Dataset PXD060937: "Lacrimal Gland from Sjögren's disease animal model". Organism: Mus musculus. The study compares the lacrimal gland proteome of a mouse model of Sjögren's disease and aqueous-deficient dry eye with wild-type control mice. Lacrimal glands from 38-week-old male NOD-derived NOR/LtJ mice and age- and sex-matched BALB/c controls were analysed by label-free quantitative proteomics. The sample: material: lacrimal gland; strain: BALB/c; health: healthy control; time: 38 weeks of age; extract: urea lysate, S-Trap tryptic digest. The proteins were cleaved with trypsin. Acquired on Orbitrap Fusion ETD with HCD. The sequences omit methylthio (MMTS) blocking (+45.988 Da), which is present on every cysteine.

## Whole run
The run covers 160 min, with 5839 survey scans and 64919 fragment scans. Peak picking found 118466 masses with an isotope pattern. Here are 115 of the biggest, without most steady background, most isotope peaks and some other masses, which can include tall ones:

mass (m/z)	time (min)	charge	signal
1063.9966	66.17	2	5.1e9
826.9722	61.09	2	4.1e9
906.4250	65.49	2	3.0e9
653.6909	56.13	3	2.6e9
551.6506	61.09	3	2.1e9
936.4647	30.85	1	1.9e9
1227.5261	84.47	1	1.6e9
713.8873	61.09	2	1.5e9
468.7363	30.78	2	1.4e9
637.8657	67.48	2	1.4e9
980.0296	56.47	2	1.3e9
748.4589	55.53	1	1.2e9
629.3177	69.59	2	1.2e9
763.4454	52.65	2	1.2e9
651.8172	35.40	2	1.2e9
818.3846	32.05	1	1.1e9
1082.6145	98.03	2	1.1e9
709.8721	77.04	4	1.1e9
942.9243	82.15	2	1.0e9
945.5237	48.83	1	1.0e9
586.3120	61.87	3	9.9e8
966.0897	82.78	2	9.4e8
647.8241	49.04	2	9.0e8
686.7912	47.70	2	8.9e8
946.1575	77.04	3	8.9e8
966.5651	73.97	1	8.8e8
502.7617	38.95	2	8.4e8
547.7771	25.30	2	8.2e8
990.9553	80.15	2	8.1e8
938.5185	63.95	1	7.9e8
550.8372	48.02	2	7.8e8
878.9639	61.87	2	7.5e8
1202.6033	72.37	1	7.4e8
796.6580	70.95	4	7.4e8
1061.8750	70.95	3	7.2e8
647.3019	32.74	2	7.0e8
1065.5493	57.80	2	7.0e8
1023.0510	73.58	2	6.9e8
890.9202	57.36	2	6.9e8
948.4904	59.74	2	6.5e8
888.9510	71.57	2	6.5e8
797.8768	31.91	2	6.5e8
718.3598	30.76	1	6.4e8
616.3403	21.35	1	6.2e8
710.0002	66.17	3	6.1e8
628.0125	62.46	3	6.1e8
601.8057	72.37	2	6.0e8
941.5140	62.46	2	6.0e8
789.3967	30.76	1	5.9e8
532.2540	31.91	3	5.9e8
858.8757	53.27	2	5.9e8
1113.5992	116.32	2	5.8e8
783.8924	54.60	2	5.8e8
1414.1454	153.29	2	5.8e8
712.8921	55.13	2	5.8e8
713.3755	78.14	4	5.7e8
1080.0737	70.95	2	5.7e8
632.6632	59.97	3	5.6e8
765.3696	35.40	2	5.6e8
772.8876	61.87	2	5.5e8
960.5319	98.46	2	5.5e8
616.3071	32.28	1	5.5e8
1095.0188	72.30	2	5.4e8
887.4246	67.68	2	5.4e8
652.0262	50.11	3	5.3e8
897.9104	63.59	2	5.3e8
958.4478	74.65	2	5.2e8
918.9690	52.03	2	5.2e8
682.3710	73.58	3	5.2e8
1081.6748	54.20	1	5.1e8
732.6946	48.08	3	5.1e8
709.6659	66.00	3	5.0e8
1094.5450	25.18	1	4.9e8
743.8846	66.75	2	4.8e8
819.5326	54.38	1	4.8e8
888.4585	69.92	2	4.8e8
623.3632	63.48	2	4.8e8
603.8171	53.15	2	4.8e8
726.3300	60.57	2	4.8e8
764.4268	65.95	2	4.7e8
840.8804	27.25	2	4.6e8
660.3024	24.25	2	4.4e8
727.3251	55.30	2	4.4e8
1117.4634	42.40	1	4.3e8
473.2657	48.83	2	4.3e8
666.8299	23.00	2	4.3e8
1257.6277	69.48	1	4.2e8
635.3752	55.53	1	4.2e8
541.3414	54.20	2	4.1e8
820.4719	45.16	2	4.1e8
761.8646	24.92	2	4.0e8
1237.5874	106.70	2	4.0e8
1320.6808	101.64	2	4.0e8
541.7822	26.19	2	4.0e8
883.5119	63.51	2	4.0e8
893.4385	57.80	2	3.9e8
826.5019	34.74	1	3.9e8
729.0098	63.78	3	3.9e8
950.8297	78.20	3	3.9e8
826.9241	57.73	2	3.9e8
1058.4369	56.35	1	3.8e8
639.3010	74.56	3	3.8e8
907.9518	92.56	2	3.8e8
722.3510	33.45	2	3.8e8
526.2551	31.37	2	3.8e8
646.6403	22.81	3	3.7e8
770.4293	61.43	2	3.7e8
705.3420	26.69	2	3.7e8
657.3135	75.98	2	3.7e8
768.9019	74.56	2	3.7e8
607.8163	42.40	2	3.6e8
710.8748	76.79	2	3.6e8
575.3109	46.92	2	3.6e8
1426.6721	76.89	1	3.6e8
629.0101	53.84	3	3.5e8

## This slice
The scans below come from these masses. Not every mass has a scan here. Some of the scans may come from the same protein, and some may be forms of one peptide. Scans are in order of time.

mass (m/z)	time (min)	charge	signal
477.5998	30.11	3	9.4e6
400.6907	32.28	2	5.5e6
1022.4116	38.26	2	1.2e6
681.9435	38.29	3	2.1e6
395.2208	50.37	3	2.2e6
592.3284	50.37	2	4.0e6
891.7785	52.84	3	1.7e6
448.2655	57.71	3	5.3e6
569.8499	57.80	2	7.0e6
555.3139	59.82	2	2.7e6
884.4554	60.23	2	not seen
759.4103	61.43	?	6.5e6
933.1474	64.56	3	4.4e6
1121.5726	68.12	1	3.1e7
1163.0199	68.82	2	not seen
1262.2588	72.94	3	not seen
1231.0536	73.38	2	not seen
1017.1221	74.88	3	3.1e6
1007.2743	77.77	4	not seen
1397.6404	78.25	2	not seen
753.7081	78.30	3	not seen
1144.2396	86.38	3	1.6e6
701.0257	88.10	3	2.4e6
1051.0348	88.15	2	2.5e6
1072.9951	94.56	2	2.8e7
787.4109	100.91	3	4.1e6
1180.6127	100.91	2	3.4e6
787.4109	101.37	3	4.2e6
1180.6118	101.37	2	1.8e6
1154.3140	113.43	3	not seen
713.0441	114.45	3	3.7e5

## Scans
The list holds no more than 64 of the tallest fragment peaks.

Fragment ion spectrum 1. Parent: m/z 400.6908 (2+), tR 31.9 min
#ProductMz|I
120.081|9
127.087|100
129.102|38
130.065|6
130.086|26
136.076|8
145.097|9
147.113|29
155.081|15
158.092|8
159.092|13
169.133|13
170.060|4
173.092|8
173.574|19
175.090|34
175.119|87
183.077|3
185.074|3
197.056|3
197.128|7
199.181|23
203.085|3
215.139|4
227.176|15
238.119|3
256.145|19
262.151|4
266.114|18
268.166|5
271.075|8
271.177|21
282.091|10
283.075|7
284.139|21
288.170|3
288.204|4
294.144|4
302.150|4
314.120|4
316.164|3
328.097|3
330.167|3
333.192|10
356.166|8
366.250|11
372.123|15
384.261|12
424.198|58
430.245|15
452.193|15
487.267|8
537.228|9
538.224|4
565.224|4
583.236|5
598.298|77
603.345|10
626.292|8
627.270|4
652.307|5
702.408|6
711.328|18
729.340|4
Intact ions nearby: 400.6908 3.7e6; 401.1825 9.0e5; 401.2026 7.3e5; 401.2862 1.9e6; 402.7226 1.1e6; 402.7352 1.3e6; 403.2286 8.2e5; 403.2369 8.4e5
What each peak is: no ion series assigned
ID: no reliable match

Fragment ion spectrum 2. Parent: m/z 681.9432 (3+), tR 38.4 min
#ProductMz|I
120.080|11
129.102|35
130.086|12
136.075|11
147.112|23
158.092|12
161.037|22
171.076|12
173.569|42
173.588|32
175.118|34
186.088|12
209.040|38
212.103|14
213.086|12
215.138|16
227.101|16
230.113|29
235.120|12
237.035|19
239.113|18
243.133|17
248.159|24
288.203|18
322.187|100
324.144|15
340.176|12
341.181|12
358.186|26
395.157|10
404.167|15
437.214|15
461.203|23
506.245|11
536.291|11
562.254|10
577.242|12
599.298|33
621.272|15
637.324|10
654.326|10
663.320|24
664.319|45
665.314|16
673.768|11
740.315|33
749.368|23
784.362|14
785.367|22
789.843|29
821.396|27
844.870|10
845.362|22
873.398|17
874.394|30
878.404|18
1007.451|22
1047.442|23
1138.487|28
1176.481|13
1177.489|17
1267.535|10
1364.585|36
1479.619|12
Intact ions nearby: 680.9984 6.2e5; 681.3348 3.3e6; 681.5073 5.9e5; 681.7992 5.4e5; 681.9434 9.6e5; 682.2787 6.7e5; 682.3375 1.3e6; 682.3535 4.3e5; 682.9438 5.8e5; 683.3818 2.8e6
What each peak is:
  147.112 y1 +K
  248.159 y2 +T
  506.245 y4 +EE
  621.272 y5 +D
  749.368 y6 +K
  878.404 y7 +E
  1007.451 y8 +E
  1138.487 y9 +M
  1267.535 y10 +E
  1364.585 y11 +P
  1479.619 y12 +D
  740.315 y12²⁺
  789.843 y13²⁺ +V
  237.035 b2 +SC
  129.102 y1-H2O
  130.086 y1-NH3
  844.870 y14-H2O²⁺
  845.362 y14-NH3²⁺
  209.040 a2
ID: SCTQVDPEMEEKDEETK
Assignment confidence: 99%
From: Fibronectin type-III domain-containing protein 3A (Fndc3a, Q8BX90)

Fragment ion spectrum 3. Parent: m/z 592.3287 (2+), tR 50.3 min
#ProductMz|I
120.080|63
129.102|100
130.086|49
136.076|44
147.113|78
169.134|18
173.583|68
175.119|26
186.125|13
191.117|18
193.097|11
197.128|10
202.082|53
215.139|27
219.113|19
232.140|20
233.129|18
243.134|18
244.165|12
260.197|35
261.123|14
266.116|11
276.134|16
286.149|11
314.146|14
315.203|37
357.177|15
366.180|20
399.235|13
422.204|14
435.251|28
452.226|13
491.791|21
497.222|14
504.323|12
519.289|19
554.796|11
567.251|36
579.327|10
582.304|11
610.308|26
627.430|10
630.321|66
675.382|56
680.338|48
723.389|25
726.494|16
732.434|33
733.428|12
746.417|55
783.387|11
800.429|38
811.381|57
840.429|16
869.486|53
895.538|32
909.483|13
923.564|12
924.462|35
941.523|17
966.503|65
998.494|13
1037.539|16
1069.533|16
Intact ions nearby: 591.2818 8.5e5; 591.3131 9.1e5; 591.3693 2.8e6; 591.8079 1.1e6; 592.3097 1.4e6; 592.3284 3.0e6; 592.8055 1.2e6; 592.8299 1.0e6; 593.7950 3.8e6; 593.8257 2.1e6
What each peak is:
  147.113 y1 +K
  260.197 y2 +L
  504.323 y4 +ML
  732.434 y6 +DI
  869.486 y7 +H
  435.251 y7²⁺
  491.791 y8²⁺ +L
  202.082 b2 +SN
  452.226 b4 +LH
  567.251 b5 +D
  680.338 b6 +I
  811.381 b7 +M
  924.462 b8 +L
  1037.539 b9 +L
  129.102 y1-H2O
  130.086 y1-NH3
  783.387 a7
  366.180 internal LHD
  497.222 internal HDIM
ID: SNLHDIMLLK
Assignment confidence: 99%
From: Mast cell protease 4 (Mcpt4, P21812)

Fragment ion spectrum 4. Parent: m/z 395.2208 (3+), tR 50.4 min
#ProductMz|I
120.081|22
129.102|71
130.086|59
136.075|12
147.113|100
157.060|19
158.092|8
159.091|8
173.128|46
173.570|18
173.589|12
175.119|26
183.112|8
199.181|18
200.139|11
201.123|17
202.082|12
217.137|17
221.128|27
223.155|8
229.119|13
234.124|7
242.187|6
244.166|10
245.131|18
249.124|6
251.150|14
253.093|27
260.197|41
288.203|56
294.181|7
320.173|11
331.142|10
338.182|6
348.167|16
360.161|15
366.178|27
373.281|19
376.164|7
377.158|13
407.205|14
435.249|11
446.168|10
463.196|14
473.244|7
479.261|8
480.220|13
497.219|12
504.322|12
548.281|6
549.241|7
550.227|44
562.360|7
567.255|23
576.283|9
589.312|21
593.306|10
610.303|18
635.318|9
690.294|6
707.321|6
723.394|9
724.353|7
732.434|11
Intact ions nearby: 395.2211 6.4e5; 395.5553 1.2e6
The same neutral mass as scan 3, at another charge and at about the same time. Shared peaks include that scan's b2, b5, y1, y2, y4, y6 and y7²⁺.
What each peak is:
  147.113 y1 +K
  260.197 y2 +L
  373.281 y3 +L
  504.322 y4 +M
  732.434 y6 +DI
  435.249 y7²⁺ +H
  202.082 b2 +SN
  567.255 b5 +LHD
  129.102 y1-H2O
  130.086 y1-NH3
  242.187 y2-H2O
  549.241 b5-H2O
  550.227 b5-NH3
  360.161 internal DIM
  366.178 internal LHD
  473.244 internal DIML
  479.261 internal LHDI
  480.220 internal NLHD
  497.219 internal HDIM
ID: SNLHDIMLLK
Assignment confidence: 99%
From: Mast cell protease 4 (Mcpt4, P21812)

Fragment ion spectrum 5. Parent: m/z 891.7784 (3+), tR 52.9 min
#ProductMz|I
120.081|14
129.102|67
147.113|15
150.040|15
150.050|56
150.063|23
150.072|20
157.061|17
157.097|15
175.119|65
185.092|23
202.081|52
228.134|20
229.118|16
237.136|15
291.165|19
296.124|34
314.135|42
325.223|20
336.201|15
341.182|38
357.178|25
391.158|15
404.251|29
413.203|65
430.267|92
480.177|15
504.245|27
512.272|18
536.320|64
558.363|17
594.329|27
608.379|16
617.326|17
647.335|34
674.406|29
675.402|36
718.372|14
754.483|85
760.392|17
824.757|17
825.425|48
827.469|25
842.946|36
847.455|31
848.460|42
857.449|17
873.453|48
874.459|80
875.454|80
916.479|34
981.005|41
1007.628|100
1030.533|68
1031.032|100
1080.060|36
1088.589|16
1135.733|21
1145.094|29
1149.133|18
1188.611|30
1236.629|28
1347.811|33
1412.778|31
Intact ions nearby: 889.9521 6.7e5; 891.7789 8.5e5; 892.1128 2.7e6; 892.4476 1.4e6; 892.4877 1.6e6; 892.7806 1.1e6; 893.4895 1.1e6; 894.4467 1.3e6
What each peak is:
  147.113 y1 +K
  430.267 y4 +PSV
  558.363 y5 +K
  754.483 y7 +PV
  1007.628 y10 +PGV
  1135.733 y11 +K
  1347.811 y13 +PD
  674.406 y13²⁺
  842.946 y16²⁺ +STC
  916.479 y17²⁺ +F
  981.005 y18²⁺ +E
  1030.533 y19²⁺ +V
  1080.060 y20²⁺ +V
  1236.629 y23²⁺ +PSE
  824.757 y23³⁺
  202.081 b2 +SN
  129.102 y1-H2O
  296.124 internal PSE-H2O
  314.135 internal PSE
  325.223 internal PVK
  341.182 internal PDK
  413.203 internal PSEV
  512.272 internal PSEVV
  594.329 internal PDKPGV
  608.379 internal PVKPSV
  120.081 Imm-F
  1031.032 y19²⁺+i
ID: SNPSEVVEFSTCPDKPGVPVKPSVK
Assignment confidence: 99%
From: Fibronectin type-III domain-containing protein 3A (Fndc3a, Q8BX90)

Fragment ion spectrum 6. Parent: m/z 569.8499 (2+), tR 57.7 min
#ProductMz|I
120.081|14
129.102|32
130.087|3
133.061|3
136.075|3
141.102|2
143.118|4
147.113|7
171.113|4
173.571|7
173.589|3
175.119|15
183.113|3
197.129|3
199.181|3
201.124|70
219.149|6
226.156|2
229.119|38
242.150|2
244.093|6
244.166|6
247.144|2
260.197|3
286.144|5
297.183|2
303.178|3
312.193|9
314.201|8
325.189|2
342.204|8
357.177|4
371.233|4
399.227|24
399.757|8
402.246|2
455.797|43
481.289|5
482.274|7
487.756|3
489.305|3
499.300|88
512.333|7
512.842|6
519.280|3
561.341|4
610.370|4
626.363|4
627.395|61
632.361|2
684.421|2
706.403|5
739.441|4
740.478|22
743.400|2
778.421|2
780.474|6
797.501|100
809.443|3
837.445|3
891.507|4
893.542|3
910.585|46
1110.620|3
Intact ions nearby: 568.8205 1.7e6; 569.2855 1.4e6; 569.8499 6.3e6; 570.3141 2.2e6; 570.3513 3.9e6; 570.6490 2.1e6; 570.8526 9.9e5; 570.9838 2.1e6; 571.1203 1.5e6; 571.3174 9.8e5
What each peak is:
  175.119 y1 +R
  303.178 y2 +Q
  402.246 y3 +V
  499.300 y4 +P
  627.395 y5 +K
  314.201 y5²⁺
  740.478 y6 +I
  797.501 y7 +G
  910.585 y8 +L
  455.797 y8²⁺
  512.333 y9²⁺ +I
  229.119 b2 +DI
  342.204 b3 +L
  399.227 b4 +G
  481.289 y4-H2O
  482.274 y4-NH3
  610.370 y5-NH3
  780.474 y7-NH3
  312.193 b6-NH3²⁺
  201.124 a2
  561.341 precursor-NH3²⁺
  143.118 internal LG-CO
  171.113 internal LG
  197.129 internal PV
  226.156 internal KP
  325.189 internal PVQ
ID: DILGIKPVQR
Assignment confidence: 99%
From: Arginine--tRNA ligase, cytoplasmic (Rars1, Q9D0I9)

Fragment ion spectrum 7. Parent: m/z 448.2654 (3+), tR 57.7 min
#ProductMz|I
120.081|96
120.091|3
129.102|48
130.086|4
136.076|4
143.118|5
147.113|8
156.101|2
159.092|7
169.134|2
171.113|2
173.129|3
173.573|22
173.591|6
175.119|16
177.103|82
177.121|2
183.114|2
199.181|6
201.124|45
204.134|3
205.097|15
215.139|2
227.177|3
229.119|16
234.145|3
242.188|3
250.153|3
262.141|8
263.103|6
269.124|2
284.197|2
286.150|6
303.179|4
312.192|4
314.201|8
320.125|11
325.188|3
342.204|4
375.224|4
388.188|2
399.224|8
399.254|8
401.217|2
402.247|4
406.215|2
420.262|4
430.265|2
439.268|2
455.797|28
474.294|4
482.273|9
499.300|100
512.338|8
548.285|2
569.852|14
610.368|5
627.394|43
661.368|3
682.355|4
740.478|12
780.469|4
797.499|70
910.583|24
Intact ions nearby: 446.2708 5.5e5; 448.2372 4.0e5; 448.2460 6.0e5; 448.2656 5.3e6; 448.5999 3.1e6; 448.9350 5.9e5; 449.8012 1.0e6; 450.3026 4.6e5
Against scan 6, the neutral mass is about 204.09 Da heavier. Shared peaks include that scan's y4, y5, y5²⁺, y6, y7, y8, y8²⁺ and y9²⁺.
What each peak is:
  175.119 y1 +R
  303.179 y2 +Q
  402.247 y3 +V
  499.300 y4 +P
  250.153 y4²⁺
  627.394 y5 +K
  314.201 y5²⁺
  740.478 y6 +I
  797.499 y7 +G
  399.254 y7²⁺
  910.583 y8 +L
  455.797 y8²⁺
  512.338 y9²⁺ +I
  569.852 y10²⁺ +D
  205.097 b2 +GF
  320.125 b3 +D
  286.150 y2-NH3
  482.273 y4-NH3
  610.368 y5-NH3
  780.469 y7-NH3
  177.103 a2
  143.118 internal LG-CO
  171.113 internal LG
  199.181 internal IL-CO
  201.124 internal DI-CO
  227.177 internal IL
  229.119 internal DI
  242.188 internal IK
  263.103 internal FD
  284.197 internal ILG
  325.188 internal PVQ
  342.204 internal DIL
  399.224 internal DILG
  120.081 Imm-F
ID: GFDILGIKPVQR
Assignment confidence: 99%
From: Arginine--tRNA ligase, cytoplasmic (Rars1, Q9D0I9)

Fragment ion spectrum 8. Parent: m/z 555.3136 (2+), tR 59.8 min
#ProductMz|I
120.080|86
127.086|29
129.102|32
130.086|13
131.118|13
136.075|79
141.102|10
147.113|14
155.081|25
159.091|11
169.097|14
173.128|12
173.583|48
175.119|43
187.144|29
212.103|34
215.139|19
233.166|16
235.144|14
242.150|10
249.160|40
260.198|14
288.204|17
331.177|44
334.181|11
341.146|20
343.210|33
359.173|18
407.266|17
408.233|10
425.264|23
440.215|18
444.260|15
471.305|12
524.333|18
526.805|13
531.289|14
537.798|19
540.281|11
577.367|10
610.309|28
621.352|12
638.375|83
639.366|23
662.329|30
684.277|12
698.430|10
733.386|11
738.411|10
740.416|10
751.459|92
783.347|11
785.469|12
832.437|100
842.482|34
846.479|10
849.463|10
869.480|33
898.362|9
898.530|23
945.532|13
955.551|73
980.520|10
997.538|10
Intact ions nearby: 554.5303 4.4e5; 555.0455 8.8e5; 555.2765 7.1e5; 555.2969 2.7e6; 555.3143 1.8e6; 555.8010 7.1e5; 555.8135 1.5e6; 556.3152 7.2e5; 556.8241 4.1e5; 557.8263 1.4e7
What each peak is:
  175.119 y1 +R
  288.204 y2 +L
  425.264 y3 +H
  524.333 y4 +V
  638.375 y5 +N
  751.459 y6 +I
  898.530 y7 +F
  955.551 y8 +G
  526.805 y9²⁺ +P
  155.081 b2 +GP
  212.103 b3 +G
  359.173 b4 +F
  408.233 y3-NH3
  621.352 y5-NH3
  127.086 a2
  331.177 a4
  120.080 Imm-F
ID: GPGFINVHLR
Assignment confidence: 99%
From: Arginine--tRNA ligase, cytoplasmic (Rars1, Q9D0I9)

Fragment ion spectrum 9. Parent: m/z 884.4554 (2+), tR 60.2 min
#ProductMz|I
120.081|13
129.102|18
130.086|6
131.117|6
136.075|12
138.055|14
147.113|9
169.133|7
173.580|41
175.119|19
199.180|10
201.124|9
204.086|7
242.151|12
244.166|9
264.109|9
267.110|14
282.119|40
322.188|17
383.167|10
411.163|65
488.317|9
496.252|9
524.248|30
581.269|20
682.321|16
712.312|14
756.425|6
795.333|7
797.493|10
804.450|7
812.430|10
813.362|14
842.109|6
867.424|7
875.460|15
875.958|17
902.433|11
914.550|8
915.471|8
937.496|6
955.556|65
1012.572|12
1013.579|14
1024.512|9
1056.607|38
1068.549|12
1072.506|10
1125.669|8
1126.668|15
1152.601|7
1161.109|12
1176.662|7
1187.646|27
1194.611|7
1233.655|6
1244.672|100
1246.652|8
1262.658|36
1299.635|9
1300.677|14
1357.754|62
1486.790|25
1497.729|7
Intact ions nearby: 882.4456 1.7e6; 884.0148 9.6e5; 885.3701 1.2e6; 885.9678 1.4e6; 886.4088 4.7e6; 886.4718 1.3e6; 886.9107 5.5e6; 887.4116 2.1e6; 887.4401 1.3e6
What each peak is:
  175.119 y1 +R
  488.317 y4 +LSL
  955.556 y8
  1056.607 y9 +T
  1187.646 y10 +M
  1244.672 y11 +G
  1357.754 y12 +L
  1486.790 y13 +E
  812.430 y14²⁺ +H
  282.119 b3 +SGH
  411.163 b4 +E
  524.248 b5 +L
  581.269 b6 +G
  712.312 b7 +M
  813.362 b8 +T
  264.109 b3-H2O
  383.167 a4
  496.252 a5
  875.460 precursor-H2O²⁺
  201.124 internal LS
  242.151 internal LQ
  267.110 internal HE
  875.958 precursor-H2O²⁺+i
ID: SGHELGMTPLQELSLR
Assignment confidence: 99%
From: Brefeldin A-inhibited guanine nucleotide-exchange protein 2 (Arfgef2, A2A5R2)

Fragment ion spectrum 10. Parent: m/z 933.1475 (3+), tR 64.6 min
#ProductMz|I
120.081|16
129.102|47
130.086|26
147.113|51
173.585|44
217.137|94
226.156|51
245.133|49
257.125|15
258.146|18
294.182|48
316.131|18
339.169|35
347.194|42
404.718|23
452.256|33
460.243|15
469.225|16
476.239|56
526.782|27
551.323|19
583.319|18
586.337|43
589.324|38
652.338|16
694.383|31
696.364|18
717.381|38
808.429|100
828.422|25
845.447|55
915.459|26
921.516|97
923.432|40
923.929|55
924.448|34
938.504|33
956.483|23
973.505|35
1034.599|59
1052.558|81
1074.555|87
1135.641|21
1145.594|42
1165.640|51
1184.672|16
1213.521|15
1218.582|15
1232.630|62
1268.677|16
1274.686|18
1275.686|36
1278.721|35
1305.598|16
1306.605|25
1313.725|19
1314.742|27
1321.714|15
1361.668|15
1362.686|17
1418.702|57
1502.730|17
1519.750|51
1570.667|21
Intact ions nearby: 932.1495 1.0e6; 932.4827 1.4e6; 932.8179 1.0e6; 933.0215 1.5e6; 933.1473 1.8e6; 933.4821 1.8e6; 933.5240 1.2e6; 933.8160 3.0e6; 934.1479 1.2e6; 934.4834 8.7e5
What each peak is:
  147.113 y1 +K
  347.194 y3 +AE
  476.239 y4 +E
  589.324 y5 +I
  717.381 y6 +Q
  845.447 y7 +Q
  973.505 y8 +Q
  1074.555 y9 +T
  1145.594 y10 +A
  1232.630 y11 +S
  1361.668 y12 +E
  1418.702 y13 +G
  1519.750 y14 +T
  245.133 b2 +MI
  938.504 b8
  1052.558 b9 +N
  526.782 b9²⁺
  1165.640 b10 +L
  583.319 b10²⁺
  1278.721 b11 +L
  129.102 y1-H2O
  130.086 y1-NH3
  258.146 y2-H2O
  828.422 y7-NH3
  956.483 y8-NH3
  1502.730 y14-NH3
  1268.677 y23-NH3²⁺
  217.137 a2
  226.156 internal PK
  257.125 internal QQ
  452.256 internal PKPE
  694.383 internal PKPEEI
  696.364 internal PEEINL
ID: MIPKPEEINLLTGESATQQQIEAEK
Assignment confidence: 99%
From: Lipid scramblase CLPTM1L (Clptm1l, Q8BXA5)

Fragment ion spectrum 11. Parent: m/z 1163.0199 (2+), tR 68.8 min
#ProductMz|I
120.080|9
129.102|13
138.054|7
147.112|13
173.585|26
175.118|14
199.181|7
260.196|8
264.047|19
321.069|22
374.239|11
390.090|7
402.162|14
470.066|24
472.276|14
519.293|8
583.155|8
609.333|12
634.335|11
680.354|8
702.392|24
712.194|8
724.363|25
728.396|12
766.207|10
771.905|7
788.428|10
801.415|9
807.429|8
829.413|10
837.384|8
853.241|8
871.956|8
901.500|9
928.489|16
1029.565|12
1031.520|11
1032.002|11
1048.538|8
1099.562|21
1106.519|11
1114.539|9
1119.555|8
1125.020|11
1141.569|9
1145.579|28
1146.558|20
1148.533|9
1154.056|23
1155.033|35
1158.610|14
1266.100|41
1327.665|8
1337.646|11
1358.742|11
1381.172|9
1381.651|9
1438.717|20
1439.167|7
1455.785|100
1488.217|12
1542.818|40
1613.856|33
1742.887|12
What each peak is:
  147.112 y1 +K
  260.196 y2 +L
  374.239 y3 +N
  788.428 y6 +REE
  901.500 y7 +L
  1029.565 y8 +Q
  1158.610 y9 +E
  1358.742 y11 +SL
  1455.785 y12 +P
  728.396 y12²⁺
  1542.818 y13 +S
  771.905 y13²⁺
  1613.856 y14 +A
  807.429 y14²⁺
  1742.887 y15 +E
  871.956 y15²⁺
  928.489 y16²⁺ +L
  1031.520 y18²⁺ +GC
  264.047 b2 +NC
  321.069 b3 +G
  470.066 b4 +C
  583.155 b5 +L
  712.194 b6 +E
  129.102 y1-H2O
  1141.569 y9-NH3
  766.207 b7-NH3
  853.241 b8-NH3
ID: NCGCLEASPSLEQLREENLK
Assignment confidence: 99%
From: Arginine--tRNA ligase, cytoplasmic (Rars1, Q9D0I9)

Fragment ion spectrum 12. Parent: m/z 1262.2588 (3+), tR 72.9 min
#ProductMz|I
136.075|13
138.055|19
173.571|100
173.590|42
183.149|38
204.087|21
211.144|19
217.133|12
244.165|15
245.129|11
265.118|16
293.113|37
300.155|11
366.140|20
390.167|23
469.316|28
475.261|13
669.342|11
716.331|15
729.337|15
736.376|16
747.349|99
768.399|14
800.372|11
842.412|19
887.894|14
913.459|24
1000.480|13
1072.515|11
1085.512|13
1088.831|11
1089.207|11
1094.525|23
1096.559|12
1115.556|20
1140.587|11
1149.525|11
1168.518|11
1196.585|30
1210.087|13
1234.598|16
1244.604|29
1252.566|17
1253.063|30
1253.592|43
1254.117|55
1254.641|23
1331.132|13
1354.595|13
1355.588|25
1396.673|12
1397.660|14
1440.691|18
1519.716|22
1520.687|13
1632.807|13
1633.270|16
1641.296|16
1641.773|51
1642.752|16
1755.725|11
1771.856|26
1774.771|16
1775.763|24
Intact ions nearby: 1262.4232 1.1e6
What each peak is:
  244.165 y2 +PK
  913.459 y8
  1196.585 y11 +GPE
  1396.673 y13 +AQ(deam)
  1210.087 y23²⁺
  1440.691 y27²⁺
  1519.716 y29²⁺ +SA
  1641.773 y31²⁺ +PF
  293.113 b2 +YE
  390.167 b3 +P
  1633.270 y31-NH3²⁺
  265.118 a2
  300.155 internal TPT
  136.075 Imm-Y
ID: YEPIPFSASMNESTPTGITDHIAQ(deam)GPEPNLEESPK
Assignment confidence: 35%
Close rivals: YEPIPFSASMNESTPTGITDHIAQGPEPNLEESPK at M+1 (prob. 35%); YEPIPFSASMN(deam)ESTPTGITDHIAQGPEPNLEESPK (prob. 15%)
From: OCIA domain-containing protein 1 (Ociad1, Q9CRD0)

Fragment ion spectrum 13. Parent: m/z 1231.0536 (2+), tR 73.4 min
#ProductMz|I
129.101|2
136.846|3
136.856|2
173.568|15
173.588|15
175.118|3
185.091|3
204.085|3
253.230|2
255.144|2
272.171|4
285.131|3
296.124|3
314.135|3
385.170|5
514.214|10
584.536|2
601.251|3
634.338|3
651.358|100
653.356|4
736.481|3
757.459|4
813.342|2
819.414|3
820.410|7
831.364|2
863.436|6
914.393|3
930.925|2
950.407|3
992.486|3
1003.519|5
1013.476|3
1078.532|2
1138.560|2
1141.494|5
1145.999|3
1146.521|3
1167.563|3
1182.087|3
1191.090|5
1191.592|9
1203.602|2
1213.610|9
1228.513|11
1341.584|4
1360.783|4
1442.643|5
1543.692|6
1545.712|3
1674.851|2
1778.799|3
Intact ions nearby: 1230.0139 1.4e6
What each peak is:
  175.118 y1 +R
  272.171 y2 +P
  651.358 y6
  863.436 y8 +PD
  992.486 y9 +E
  1141.494 y10 +C
  1228.513 y11 +S
  1341.584 y12 +L
  1442.643 y13 +T
  1543.692 y14 +T
  1145.999 y21²⁺
  255.144 y2-NH3
  634.338 y6-NH3
  185.091 internal PS
  296.124 internal PSE-H2O
  314.135 internal PSE
  385.170 internal PSEA
  514.214 internal PSEAE
  601.251 internal PSEAES
ID: GIPSEAESFTTLSCEPDPPNAPR
Assignment confidence: 99%
From: Fibronectin type-III domain-containing protein 3A (Fndc3a, Q8BX90)

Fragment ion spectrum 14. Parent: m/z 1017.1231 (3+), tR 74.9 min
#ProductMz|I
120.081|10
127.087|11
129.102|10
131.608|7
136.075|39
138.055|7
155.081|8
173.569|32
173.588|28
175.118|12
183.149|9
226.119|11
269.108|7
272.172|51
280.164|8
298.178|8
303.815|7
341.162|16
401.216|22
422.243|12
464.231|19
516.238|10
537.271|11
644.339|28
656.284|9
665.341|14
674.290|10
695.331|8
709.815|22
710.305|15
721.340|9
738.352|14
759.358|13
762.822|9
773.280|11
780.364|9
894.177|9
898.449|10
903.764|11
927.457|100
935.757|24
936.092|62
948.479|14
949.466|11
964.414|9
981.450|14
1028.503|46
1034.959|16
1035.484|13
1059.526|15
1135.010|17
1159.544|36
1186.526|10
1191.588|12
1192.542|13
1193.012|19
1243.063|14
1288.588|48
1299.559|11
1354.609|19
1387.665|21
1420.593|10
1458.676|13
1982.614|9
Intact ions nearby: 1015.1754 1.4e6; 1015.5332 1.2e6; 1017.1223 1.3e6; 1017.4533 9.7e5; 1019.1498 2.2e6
What each peak is:
  175.118 y1 +R
  272.172 y2 +P
  401.216 y3 +E
  516.238 y4 +D
  644.339 y5 +K
  759.358 y6 +D
  927.457 y8 +PA
  464.231 y8²⁺
  1028.503 y9 +T
  1159.544 y10 +M
  1288.588 y11 +E
  1387.665 y12 +V
  1458.676 y13 +A
  1135.010 y21²⁺
  1354.609 y25²⁺
  935.757 y26³⁺ +P
  341.162 b3 +WGP
  665.341 b6 +PQV
  780.364 b7 +D
  981.450 b10 +GGS
  1191.588 b12 +PI
  721.340 y13-NH3²⁺
  964.414 b10-NH3
  127.087 internal GP-CO
  155.081 internal GP
  226.119 internal PQ
  280.164 internal SPI-H2O
  298.178 internal SPI
  422.243 internal PPQV
  537.271 internal PPQVD
  136.075 Imm-Y
  936.092 y26³⁺+i
ID: WGPPQVDGGSPISCYAVEMTPADKDEPR at M+1
Assignment confidence: 99%
From: Fibronectin type-III domain-containing protein 3A (Fndc3a, Q8BX90)

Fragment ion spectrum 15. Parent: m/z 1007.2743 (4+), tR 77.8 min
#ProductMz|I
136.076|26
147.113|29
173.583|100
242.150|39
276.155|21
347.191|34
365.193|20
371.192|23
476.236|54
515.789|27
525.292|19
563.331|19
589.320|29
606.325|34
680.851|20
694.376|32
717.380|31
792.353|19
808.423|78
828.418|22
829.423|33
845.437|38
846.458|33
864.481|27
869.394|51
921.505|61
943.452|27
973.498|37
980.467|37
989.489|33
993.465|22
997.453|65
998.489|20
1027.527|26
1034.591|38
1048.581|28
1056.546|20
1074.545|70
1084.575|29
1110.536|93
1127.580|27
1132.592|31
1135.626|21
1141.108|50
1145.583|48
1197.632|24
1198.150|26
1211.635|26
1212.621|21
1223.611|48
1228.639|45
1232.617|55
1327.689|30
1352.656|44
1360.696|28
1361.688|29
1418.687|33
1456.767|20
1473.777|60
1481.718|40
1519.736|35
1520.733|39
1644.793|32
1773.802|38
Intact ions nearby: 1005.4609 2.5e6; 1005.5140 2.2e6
Against scan 10, this peptide measures about 1228.65 Da heavier. Shared peaks include that scan's y6, y7, y8, y9, y10, y11, y13 and y14. Moved by the same mass, divided by the ion's charge: that scan's b2 to 1473.777 (b13 here), b9²⁺ to 1141.108 (b20²⁺ here), b10²⁺ to 1197.632 (b21²⁺ here).
What each peak is:
  147.113 y1 +K
  276.155 y2 +E
  347.191 y3 +A
  476.236 y4 +E
  589.320 y5 +I
  717.380 y6 +Q
  845.437 y7 +Q
  973.498 y8 +Q
  1074.545 y9 +T
  1145.583 y10 +A
  1232.617 y11 +S
  1418.687 y13 +GE
  1519.736 y14 +T
  1228.639 y22²⁺
  365.193 b3 +QVH
  563.331 b5 +VV
  1360.696 b12
  680.851 b12²⁺
  1473.777 b13 +I
  1027.527 b18²⁺
  1141.108 b20²⁺ +IN
  1197.632 b21²⁺ +L
  828.418 y7-NH3
  1056.546 y9-H2O
  1127.580 y10-H2O
  1048.581 b10-H2O
  525.292 b10-NH3²⁺
  1211.635 b11-H2O
  1212.621 b11-NH3
  606.325 b11-H2O²⁺
  1456.767 b13-NH3
  1132.592 b20-NH3²⁺
  242.150 internal QI
  371.192 internal QIE
  694.376 internal PKPEEI
  136.076 Imm-Y
  1361.688 b12+i
  1520.733 y14+i
ID: QVHVVSTLTTYMIPKPEEINLLTGESATQQQIEAEK
Assignment confidence: 99%
From: Lipid scramblase CLPTM1L (Clptm1l, Q8BXA5)

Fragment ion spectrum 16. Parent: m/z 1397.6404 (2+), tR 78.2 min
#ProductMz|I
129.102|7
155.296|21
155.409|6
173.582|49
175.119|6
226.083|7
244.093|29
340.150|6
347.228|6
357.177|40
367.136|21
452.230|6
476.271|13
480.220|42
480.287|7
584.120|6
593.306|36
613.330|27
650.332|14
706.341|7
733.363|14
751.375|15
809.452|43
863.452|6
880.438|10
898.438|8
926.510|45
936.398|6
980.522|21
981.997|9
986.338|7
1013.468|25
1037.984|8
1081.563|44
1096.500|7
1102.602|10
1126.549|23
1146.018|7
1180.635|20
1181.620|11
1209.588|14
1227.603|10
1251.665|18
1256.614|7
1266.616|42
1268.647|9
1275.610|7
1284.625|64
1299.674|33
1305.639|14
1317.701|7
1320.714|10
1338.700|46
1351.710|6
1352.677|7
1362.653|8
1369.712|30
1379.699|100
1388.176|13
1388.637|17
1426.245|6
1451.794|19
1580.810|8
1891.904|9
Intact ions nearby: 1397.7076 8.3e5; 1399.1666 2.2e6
What each peak is:
  347.228 y3 +SLK
  476.271 y4 +E
  613.330 y5 +H
  809.452 y7 +PV
  980.522 y9 +GN
  1081.563 y10 +T
  1180.635 y11 +V
  1251.665 y12 +A
  1338.700 y13 +S
  1451.794 y14 +I
  1580.810 y15 +E
  1275.610 y23²⁺
  244.093 b2 +NE
  357.177 b3 +L
  936.398 b8
  129.102 y1-H2O
  226.083 b2-H2O
  340.150 b3-NH3
  1388.637 precursor-NH3²⁺
ID: NELFTDSECQEISAVTGNPVHESLK at M+1
Assignment confidence: 98%
From: Malonyl-CoA decarboxylase, mitochondrial (Mlycd, Q99J39)

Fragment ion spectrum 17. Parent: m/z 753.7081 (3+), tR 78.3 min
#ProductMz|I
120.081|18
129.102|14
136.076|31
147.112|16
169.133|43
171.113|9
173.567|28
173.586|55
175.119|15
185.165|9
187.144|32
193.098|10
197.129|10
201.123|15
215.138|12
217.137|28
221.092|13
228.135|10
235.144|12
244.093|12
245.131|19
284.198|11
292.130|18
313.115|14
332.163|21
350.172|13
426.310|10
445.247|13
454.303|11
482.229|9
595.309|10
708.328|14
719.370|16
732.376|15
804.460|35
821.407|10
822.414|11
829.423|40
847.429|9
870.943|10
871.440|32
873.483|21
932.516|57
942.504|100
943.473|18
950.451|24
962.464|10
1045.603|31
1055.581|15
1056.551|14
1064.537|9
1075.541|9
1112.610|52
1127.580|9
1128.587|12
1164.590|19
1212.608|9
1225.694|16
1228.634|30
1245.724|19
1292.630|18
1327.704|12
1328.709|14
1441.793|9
What each peak is:
  175.119 y1 +R
  719.370 y6
  962.464 y8 +QN(deam)
  1075.541 y9 +L
  1212.608 y10 +H
  822.414 y14²⁺
  870.943 y15²⁺ +P
  221.092 b2 +GY
  292.130 b3 +A
  193.098 a2
  120.081 Imm-F
  136.076 Imm-Y
ID: GYALNPVANFHLQN(deam)GAVMWR
Assignment confidence: 85%
From: Malonyl-CoA decarboxylase, mitochondrial (Mlycd, Q99J39)

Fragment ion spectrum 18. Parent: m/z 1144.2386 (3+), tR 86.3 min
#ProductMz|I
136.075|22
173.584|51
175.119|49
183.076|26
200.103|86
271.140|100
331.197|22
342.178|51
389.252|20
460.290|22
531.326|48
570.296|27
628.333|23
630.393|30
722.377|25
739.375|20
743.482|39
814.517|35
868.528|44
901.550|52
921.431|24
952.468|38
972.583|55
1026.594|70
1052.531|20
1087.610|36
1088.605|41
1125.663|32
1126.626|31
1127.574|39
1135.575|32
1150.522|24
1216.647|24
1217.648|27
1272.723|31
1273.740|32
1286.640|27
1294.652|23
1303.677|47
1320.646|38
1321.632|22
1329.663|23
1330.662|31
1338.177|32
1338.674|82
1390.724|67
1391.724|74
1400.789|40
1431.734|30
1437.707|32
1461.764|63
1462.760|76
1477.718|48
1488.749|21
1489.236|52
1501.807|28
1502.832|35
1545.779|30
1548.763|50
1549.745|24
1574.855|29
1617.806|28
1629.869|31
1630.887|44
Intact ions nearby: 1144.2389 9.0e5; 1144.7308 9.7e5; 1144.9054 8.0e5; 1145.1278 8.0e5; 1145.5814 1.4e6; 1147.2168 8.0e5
What each peak is:
  175.119 y1 +R
  389.252 y3 +LT
  460.290 y4 +A
  531.326 y5 +A
  630.393 y6 +V
  743.482 y7 +L
  814.517 y8 +A
  901.550 y9 +S
  972.583 y10 +A
  1087.610 y11 +D
  1216.647 y12 +E
  1303.677 y13 +S
  1390.724 y14 +S
  1461.764 y15 +A
  1574.855 y16 +L
  1052.531 y20²⁺
  1294.652 y25²⁺
  1338.177 y26²⁺ +S
  1488.749 y29²⁺ +DSV
  200.103 b2 +AQ
  271.140 b3 +A
  342.178 b4 +A
  570.296 b6 +LD
  1286.640 y13-NH3
  722.377 y15-H2O²⁺
  1329.663 y26-NH3²⁺
  183.076 b2-NH3
  739.375 b8-NH3
  1477.718 b30-NH3²⁺
  136.075 Imm-Y
  1088.605 y11+i
  1217.648 y12+i
  1338.674 y26²⁺+i
  1391.724 y14+i
  1462.760 y15+i
ID: AQAALDSVSGLEQGHTQYLASSEDASALVAALTR
Assignment confidence: 99%
From: Huntingtin-interacting protein 1-related protein (Hip1r, Q9JKY5)

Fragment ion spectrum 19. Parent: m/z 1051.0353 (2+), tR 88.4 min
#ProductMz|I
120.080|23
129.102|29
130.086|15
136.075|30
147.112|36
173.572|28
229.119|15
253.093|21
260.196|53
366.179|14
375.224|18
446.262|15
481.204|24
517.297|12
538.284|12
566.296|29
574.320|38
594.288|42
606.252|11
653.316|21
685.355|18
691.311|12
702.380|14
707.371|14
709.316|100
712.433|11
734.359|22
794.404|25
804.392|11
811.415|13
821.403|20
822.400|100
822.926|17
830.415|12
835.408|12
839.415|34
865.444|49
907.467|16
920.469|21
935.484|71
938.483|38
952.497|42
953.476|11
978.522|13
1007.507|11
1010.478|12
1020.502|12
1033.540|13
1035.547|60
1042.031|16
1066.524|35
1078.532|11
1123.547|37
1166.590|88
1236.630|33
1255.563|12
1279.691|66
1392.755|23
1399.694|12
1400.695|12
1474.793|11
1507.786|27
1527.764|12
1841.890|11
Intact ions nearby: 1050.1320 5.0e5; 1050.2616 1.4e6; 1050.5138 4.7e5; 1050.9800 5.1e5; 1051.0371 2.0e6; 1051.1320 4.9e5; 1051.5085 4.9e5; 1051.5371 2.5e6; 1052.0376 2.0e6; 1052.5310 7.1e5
What each peak is:
  147.112 y1 +K
  260.196 y2 +L
  375.224 y3 +D
  446.262 y4 +A
  517.297 y5 +A
  574.320 y6 +G
  702.380 y7 +Q
  865.444 y8 +Y
  978.522 y9 +I
  1035.547 y10 +G
  1166.590 y11 +M
  1392.755 y13 +LI
  1507.786 y14 +D
  822.926 y15²⁺ +H
  229.119 b2 +ID
  594.288 b5 +LDH
  709.316 b6 +D
  822.400 b7 +L
  935.484 b8 +I
  1066.524 b9 +M
  1123.547 b10 +G
  1236.630 b11 +I
  1399.694 b12 +Y
  1527.764 b13 +Q
  1841.890 b17
  129.102 y1-H2O
  130.086 y1-NH3
  685.355 y7-NH3
  691.311 b6-H2O
  804.392 b7-H2O
  566.296 a5
  794.404 a7
  1042.031 precursor-H2O²⁺
  253.093 internal DH
  366.179 internal LDH
  481.204 internal DLDH
  136.075 Imm-Y
  1400.695 b12+i
ID: IDLDHDLIMGIYQGAADLK
Assignment confidence: 99%
From: E3 ubiquitin/ISG15 ligase TRIM25 (Trim25, Q61510)

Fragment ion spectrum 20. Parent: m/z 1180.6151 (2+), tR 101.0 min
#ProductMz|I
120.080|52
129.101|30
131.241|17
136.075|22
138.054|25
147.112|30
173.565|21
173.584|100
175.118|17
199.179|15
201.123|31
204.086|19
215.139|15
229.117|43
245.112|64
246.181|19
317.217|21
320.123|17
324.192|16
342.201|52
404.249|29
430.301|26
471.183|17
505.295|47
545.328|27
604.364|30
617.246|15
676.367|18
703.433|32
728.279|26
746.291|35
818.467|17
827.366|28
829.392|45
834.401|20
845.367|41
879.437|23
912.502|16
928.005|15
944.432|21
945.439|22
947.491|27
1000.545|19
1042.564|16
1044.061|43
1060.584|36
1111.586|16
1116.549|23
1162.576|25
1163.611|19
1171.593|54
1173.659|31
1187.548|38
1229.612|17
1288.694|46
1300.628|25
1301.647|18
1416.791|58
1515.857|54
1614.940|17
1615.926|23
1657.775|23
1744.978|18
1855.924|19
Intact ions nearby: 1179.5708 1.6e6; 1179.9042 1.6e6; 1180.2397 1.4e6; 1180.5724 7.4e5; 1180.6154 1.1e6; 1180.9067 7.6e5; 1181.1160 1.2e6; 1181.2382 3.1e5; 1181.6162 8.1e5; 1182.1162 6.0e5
What each peak is:
  147.112 y1 +K
  246.181 y2 +V
  317.217 y3 +A
  404.249 y4 +S
  505.295 y5 +T
  604.364 y6 +V
  703.433 y7 +V
  818.467 y8 +D
  1060.584 y10 +LE
  1173.659 y11 +I
  1288.694 y12 +D
  1416.791 y13 +K
  1515.857 y14 +V
  1000.545 y19²⁺
  1044.061 y20²⁺ +S
  617.246 b7
  746.291 b8 +E
  845.367 b9 +V
  944.432 b10 +V
  1187.548 b12 +KD
  1300.628 b13 +I
  1657.775 b16 +LED
  829.392 b16²⁺
  1855.924 b18 +VV
  129.101 y1-H2O
  1042.564 y10-H2O
  928.005 y17-NH3²⁺
  471.183 b6-H2O
  728.279 b8-H2O
  1171.593 precursor-H2O²⁺
  201.123 internal VT
  229.117 internal EV
  342.201 internal DIL
  945.439 b10+i
ID: GTDSGAQEVVKDILEDVVTSAVK
Assignment confidence: 99%
From: Brefeldin A-inhibited guanine nucleotide-exchange protein 2 (Arfgef2, A2A5R2)

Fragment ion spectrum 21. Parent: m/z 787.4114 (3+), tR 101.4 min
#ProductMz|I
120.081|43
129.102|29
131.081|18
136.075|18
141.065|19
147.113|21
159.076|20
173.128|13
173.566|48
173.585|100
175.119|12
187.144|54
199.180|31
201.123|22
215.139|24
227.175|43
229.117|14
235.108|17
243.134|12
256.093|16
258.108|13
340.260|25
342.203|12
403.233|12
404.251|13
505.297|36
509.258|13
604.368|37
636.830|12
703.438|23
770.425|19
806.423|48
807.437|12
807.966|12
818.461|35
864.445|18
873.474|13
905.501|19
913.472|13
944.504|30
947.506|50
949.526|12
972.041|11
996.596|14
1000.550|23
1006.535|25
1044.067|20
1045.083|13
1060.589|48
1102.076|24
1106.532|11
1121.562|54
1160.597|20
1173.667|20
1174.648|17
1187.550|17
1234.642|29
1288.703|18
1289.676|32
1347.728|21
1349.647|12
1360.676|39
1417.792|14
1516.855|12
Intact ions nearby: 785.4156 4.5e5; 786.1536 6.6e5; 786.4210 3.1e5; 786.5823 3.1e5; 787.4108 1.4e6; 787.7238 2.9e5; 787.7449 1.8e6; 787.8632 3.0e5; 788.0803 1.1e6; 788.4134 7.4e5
Same neutral mass as scan 20, in a different charge state and at about the same time. Shared peaks include scan 20's y6, y7, y8, y10, y11, y12, y19²⁺ and y20²⁺.
What each peak is:
  147.113 y1 +K
  404.251 y4 +SAV
  505.297 y5 +T
  604.368 y6 +V
  703.438 y7 +V
  818.461 y8 +D
  947.506 y9 +E
  1060.589 y10 +L
  1173.667 y11 +I
  1288.703 y12 +D
  807.966 y15²⁺ +VVK
  972.041 y18²⁺ +AQE
  1000.550 y19²⁺ +G
  1044.067 y20²⁺ +S
  159.076 b2 +GT
  1187.550 b12
  129.102 y1-H2O
  141.065 b2-H2O
  256.093 b3-H2O
  131.081 a2
  342.203 internal DIL
ID: GTDSGAQEVVKDILEDVVTSAVK
Assignment confidence: 99%
From: Brefeldin A-inhibited guanine nucleotide-exchange protein 2 (Arfgef2, A2A5R2)

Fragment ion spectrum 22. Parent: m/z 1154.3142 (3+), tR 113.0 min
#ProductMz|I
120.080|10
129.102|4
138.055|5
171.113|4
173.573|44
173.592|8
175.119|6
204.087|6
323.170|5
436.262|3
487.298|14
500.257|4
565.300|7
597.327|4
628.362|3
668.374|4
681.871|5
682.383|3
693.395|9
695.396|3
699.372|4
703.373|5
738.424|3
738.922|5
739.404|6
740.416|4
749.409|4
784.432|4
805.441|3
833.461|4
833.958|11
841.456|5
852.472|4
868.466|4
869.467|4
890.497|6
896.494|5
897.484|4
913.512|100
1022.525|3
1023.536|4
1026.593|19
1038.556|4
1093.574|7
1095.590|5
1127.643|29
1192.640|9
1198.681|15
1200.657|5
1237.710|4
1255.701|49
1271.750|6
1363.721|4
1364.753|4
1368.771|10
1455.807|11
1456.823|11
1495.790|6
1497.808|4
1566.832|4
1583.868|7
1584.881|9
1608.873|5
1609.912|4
What each peak is:
  175.119 y1 +R
  487.298 y4 +LQA
  703.373 y6 +TD
  913.512 y8 +PI
  1026.593 y9 +I
  1127.643 y10 +T
  1198.681 y11 +A
  1255.701 y12 +G
  628.362 y12²⁺
  1368.771 y13 +L
  1455.807 y14 +S
  1583.868 y15 +Q
  739.404 b7
  868.466 b8 +E
  1495.790 b14
  1608.873 b15 +I
  833.461 b16²⁺ +G
  896.494 y8-NH3
  1237.710 y12-H2O
  1566.832 y15-NH3
  1038.556 b20-NH3²⁺
  129.102 a2
  171.113 internal AV
  323.170 internal PPQ
  565.300 internal PPQLE
  693.395 internal PPQLEK
  120.080 Imm-F
  869.467 b8+i
  1456.823 y14+i
  1584.881 y15+i
ID: GVFPPQLEKPTMAVIGLVQSLGATIPITDLQAR
Assignment confidence: 99%
From: Flavin-containing monooxygenase 3 (Fmo3, P97501)

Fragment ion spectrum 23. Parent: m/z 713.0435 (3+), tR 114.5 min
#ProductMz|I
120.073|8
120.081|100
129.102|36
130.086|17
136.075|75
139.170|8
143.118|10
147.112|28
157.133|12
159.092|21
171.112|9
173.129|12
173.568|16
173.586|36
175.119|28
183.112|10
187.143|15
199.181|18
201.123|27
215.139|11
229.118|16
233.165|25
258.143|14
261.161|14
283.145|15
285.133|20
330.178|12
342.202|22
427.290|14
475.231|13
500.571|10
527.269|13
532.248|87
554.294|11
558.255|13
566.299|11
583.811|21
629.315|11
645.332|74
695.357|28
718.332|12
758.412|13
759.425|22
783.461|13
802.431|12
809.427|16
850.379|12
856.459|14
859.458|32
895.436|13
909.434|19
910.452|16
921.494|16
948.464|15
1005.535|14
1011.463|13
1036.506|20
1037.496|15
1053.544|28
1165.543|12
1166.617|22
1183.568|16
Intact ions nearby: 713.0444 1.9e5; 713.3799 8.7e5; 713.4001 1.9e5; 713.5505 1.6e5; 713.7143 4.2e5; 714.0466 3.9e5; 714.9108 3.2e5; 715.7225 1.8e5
What each peak is:
  175.119 y1 +R
  475.231 y4 +NAD
  532.248 y5 +G
  645.332 y6 +I
  758.412 y7 +L
  1036.506 y9 +DY
  1183.568 y10 +F
  342.202 b3 +LLD
  199.181 a2
  120.081 Imm-F
  136.075 Imm-Y
ID: LLDIIDTAVFDYLIGNADR
Assignment confidence: 98%
From: Glycosaminoglycan xylosylkinase (Fam20b, Q8VCS3)

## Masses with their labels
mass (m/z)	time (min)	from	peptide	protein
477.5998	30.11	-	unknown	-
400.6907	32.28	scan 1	unknown	-
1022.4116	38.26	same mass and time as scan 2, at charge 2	SCTQVDPEMEEKDEETK	Fndc3a
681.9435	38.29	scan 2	SCTQVDPEMEEKDEETK	Fndc3a
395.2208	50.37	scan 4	SNLHDIMLLK	Mcpt4
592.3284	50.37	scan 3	SNLHDIMLLK	Mcpt4
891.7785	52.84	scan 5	SNPSEVVEFSTCPDKPGVPVKPSVK	Fndc3a
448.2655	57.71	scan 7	GFDILGIKPVQR	Rars1
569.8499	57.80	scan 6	DILGIKPVQR	Rars1
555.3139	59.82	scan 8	GPGFINVHLR	Rars1
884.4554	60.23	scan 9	SGHELGMTPLQELSLR	Arfgef2
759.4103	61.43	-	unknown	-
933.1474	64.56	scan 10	MIPKPEEINLLTGESATQQQIEAEK	Clptm1l
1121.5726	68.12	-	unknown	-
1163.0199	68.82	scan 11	NCGCLEASPSLEQLREENLK	Rars1
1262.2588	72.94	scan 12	YEPIPFSASMNESTPTGITDHIAQ(deam)GPEPNLEESPK (modification uncertain)	Ociad1
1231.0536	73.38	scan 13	GIPSEAESFTTLSCEPDPPNAPR	Fndc3a
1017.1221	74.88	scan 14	WGPPQVDGGSPISCYAVEMTPADKDEPR at M+1	Fndc3a
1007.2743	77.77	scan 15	QVHVVSTLTTYMIPKPEEINLLTGESATQQQIEAEK	Clptm1l
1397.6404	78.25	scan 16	NELFTDSECQEISAVTGNPVHESLK at M+1	Mlycd
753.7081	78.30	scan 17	GYALNPVANFHLQN(deam)GAVMWR	Mlycd
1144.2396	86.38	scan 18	AQAALDSVSGLEQGHTQYLASSEDASALVAALTR	Hip1r
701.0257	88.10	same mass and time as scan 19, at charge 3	IDLDHDLIMGIYQGAADLK	Trim25
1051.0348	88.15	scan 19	IDLDHDLIMGIYQGAADLK	Trim25
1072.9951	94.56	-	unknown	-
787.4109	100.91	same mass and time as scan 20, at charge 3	GTDSGAQEVVKDILEDVVTSAVK	Arfgef2
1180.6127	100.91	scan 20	GTDSGAQEVVKDILEDVVTSAVK	Arfgef2
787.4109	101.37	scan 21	GTDSGAQEVVKDILEDVVTSAVK	Arfgef2
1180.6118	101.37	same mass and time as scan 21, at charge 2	GTDSGAQEVVKDILEDVVTSAVK	Arfgef2
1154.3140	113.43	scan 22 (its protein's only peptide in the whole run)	GVFPPQLEKPTMAVIGLVQSLGATIPITDLQAR	Fmo3 (rests on one peptide)
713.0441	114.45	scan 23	LLDIIDTAVFDYLIGNADR	Fam20b

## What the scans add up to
- Scans 2, 5, 13 and 14: 4 peptides of Fibronectin type-III domain-containing protein 3A (Fndc3a, Q8BX90). These scans cover residues 244-260, 356-378, 549-573 and 683-710 of its 1198 residues.
- Scans 6, 7, 8 and 11: 4 peptides of Arginine--tRNA ligase, cytoplasmic (Rars1, Q9D0I9). These scans cover residues 31-50, 158-167 and 648-659 of its 660 residues.
- Scans 9, 20 and 21: 2 peptides of Brefeldin A-inhibited guanine nucleotide-exchange protein 2 (Arfgef2, A2A5R2). These scans cover residues 287-309 and 552-567 of its 1792 residues.
- Scans 10 and 15: 2 peptides of Lipid scramblase CLPTM1L (Clptm1l, Q8BXA5). These scans cover residues 123-158 of its 539 residues.
- Scans 16 and 17: 2 peptides of Malonyl-CoA decarboxylase, mitochondrial (Mlycd, Q99J39). These scans cover residues 351-375 and 412-431 of its 492 residues.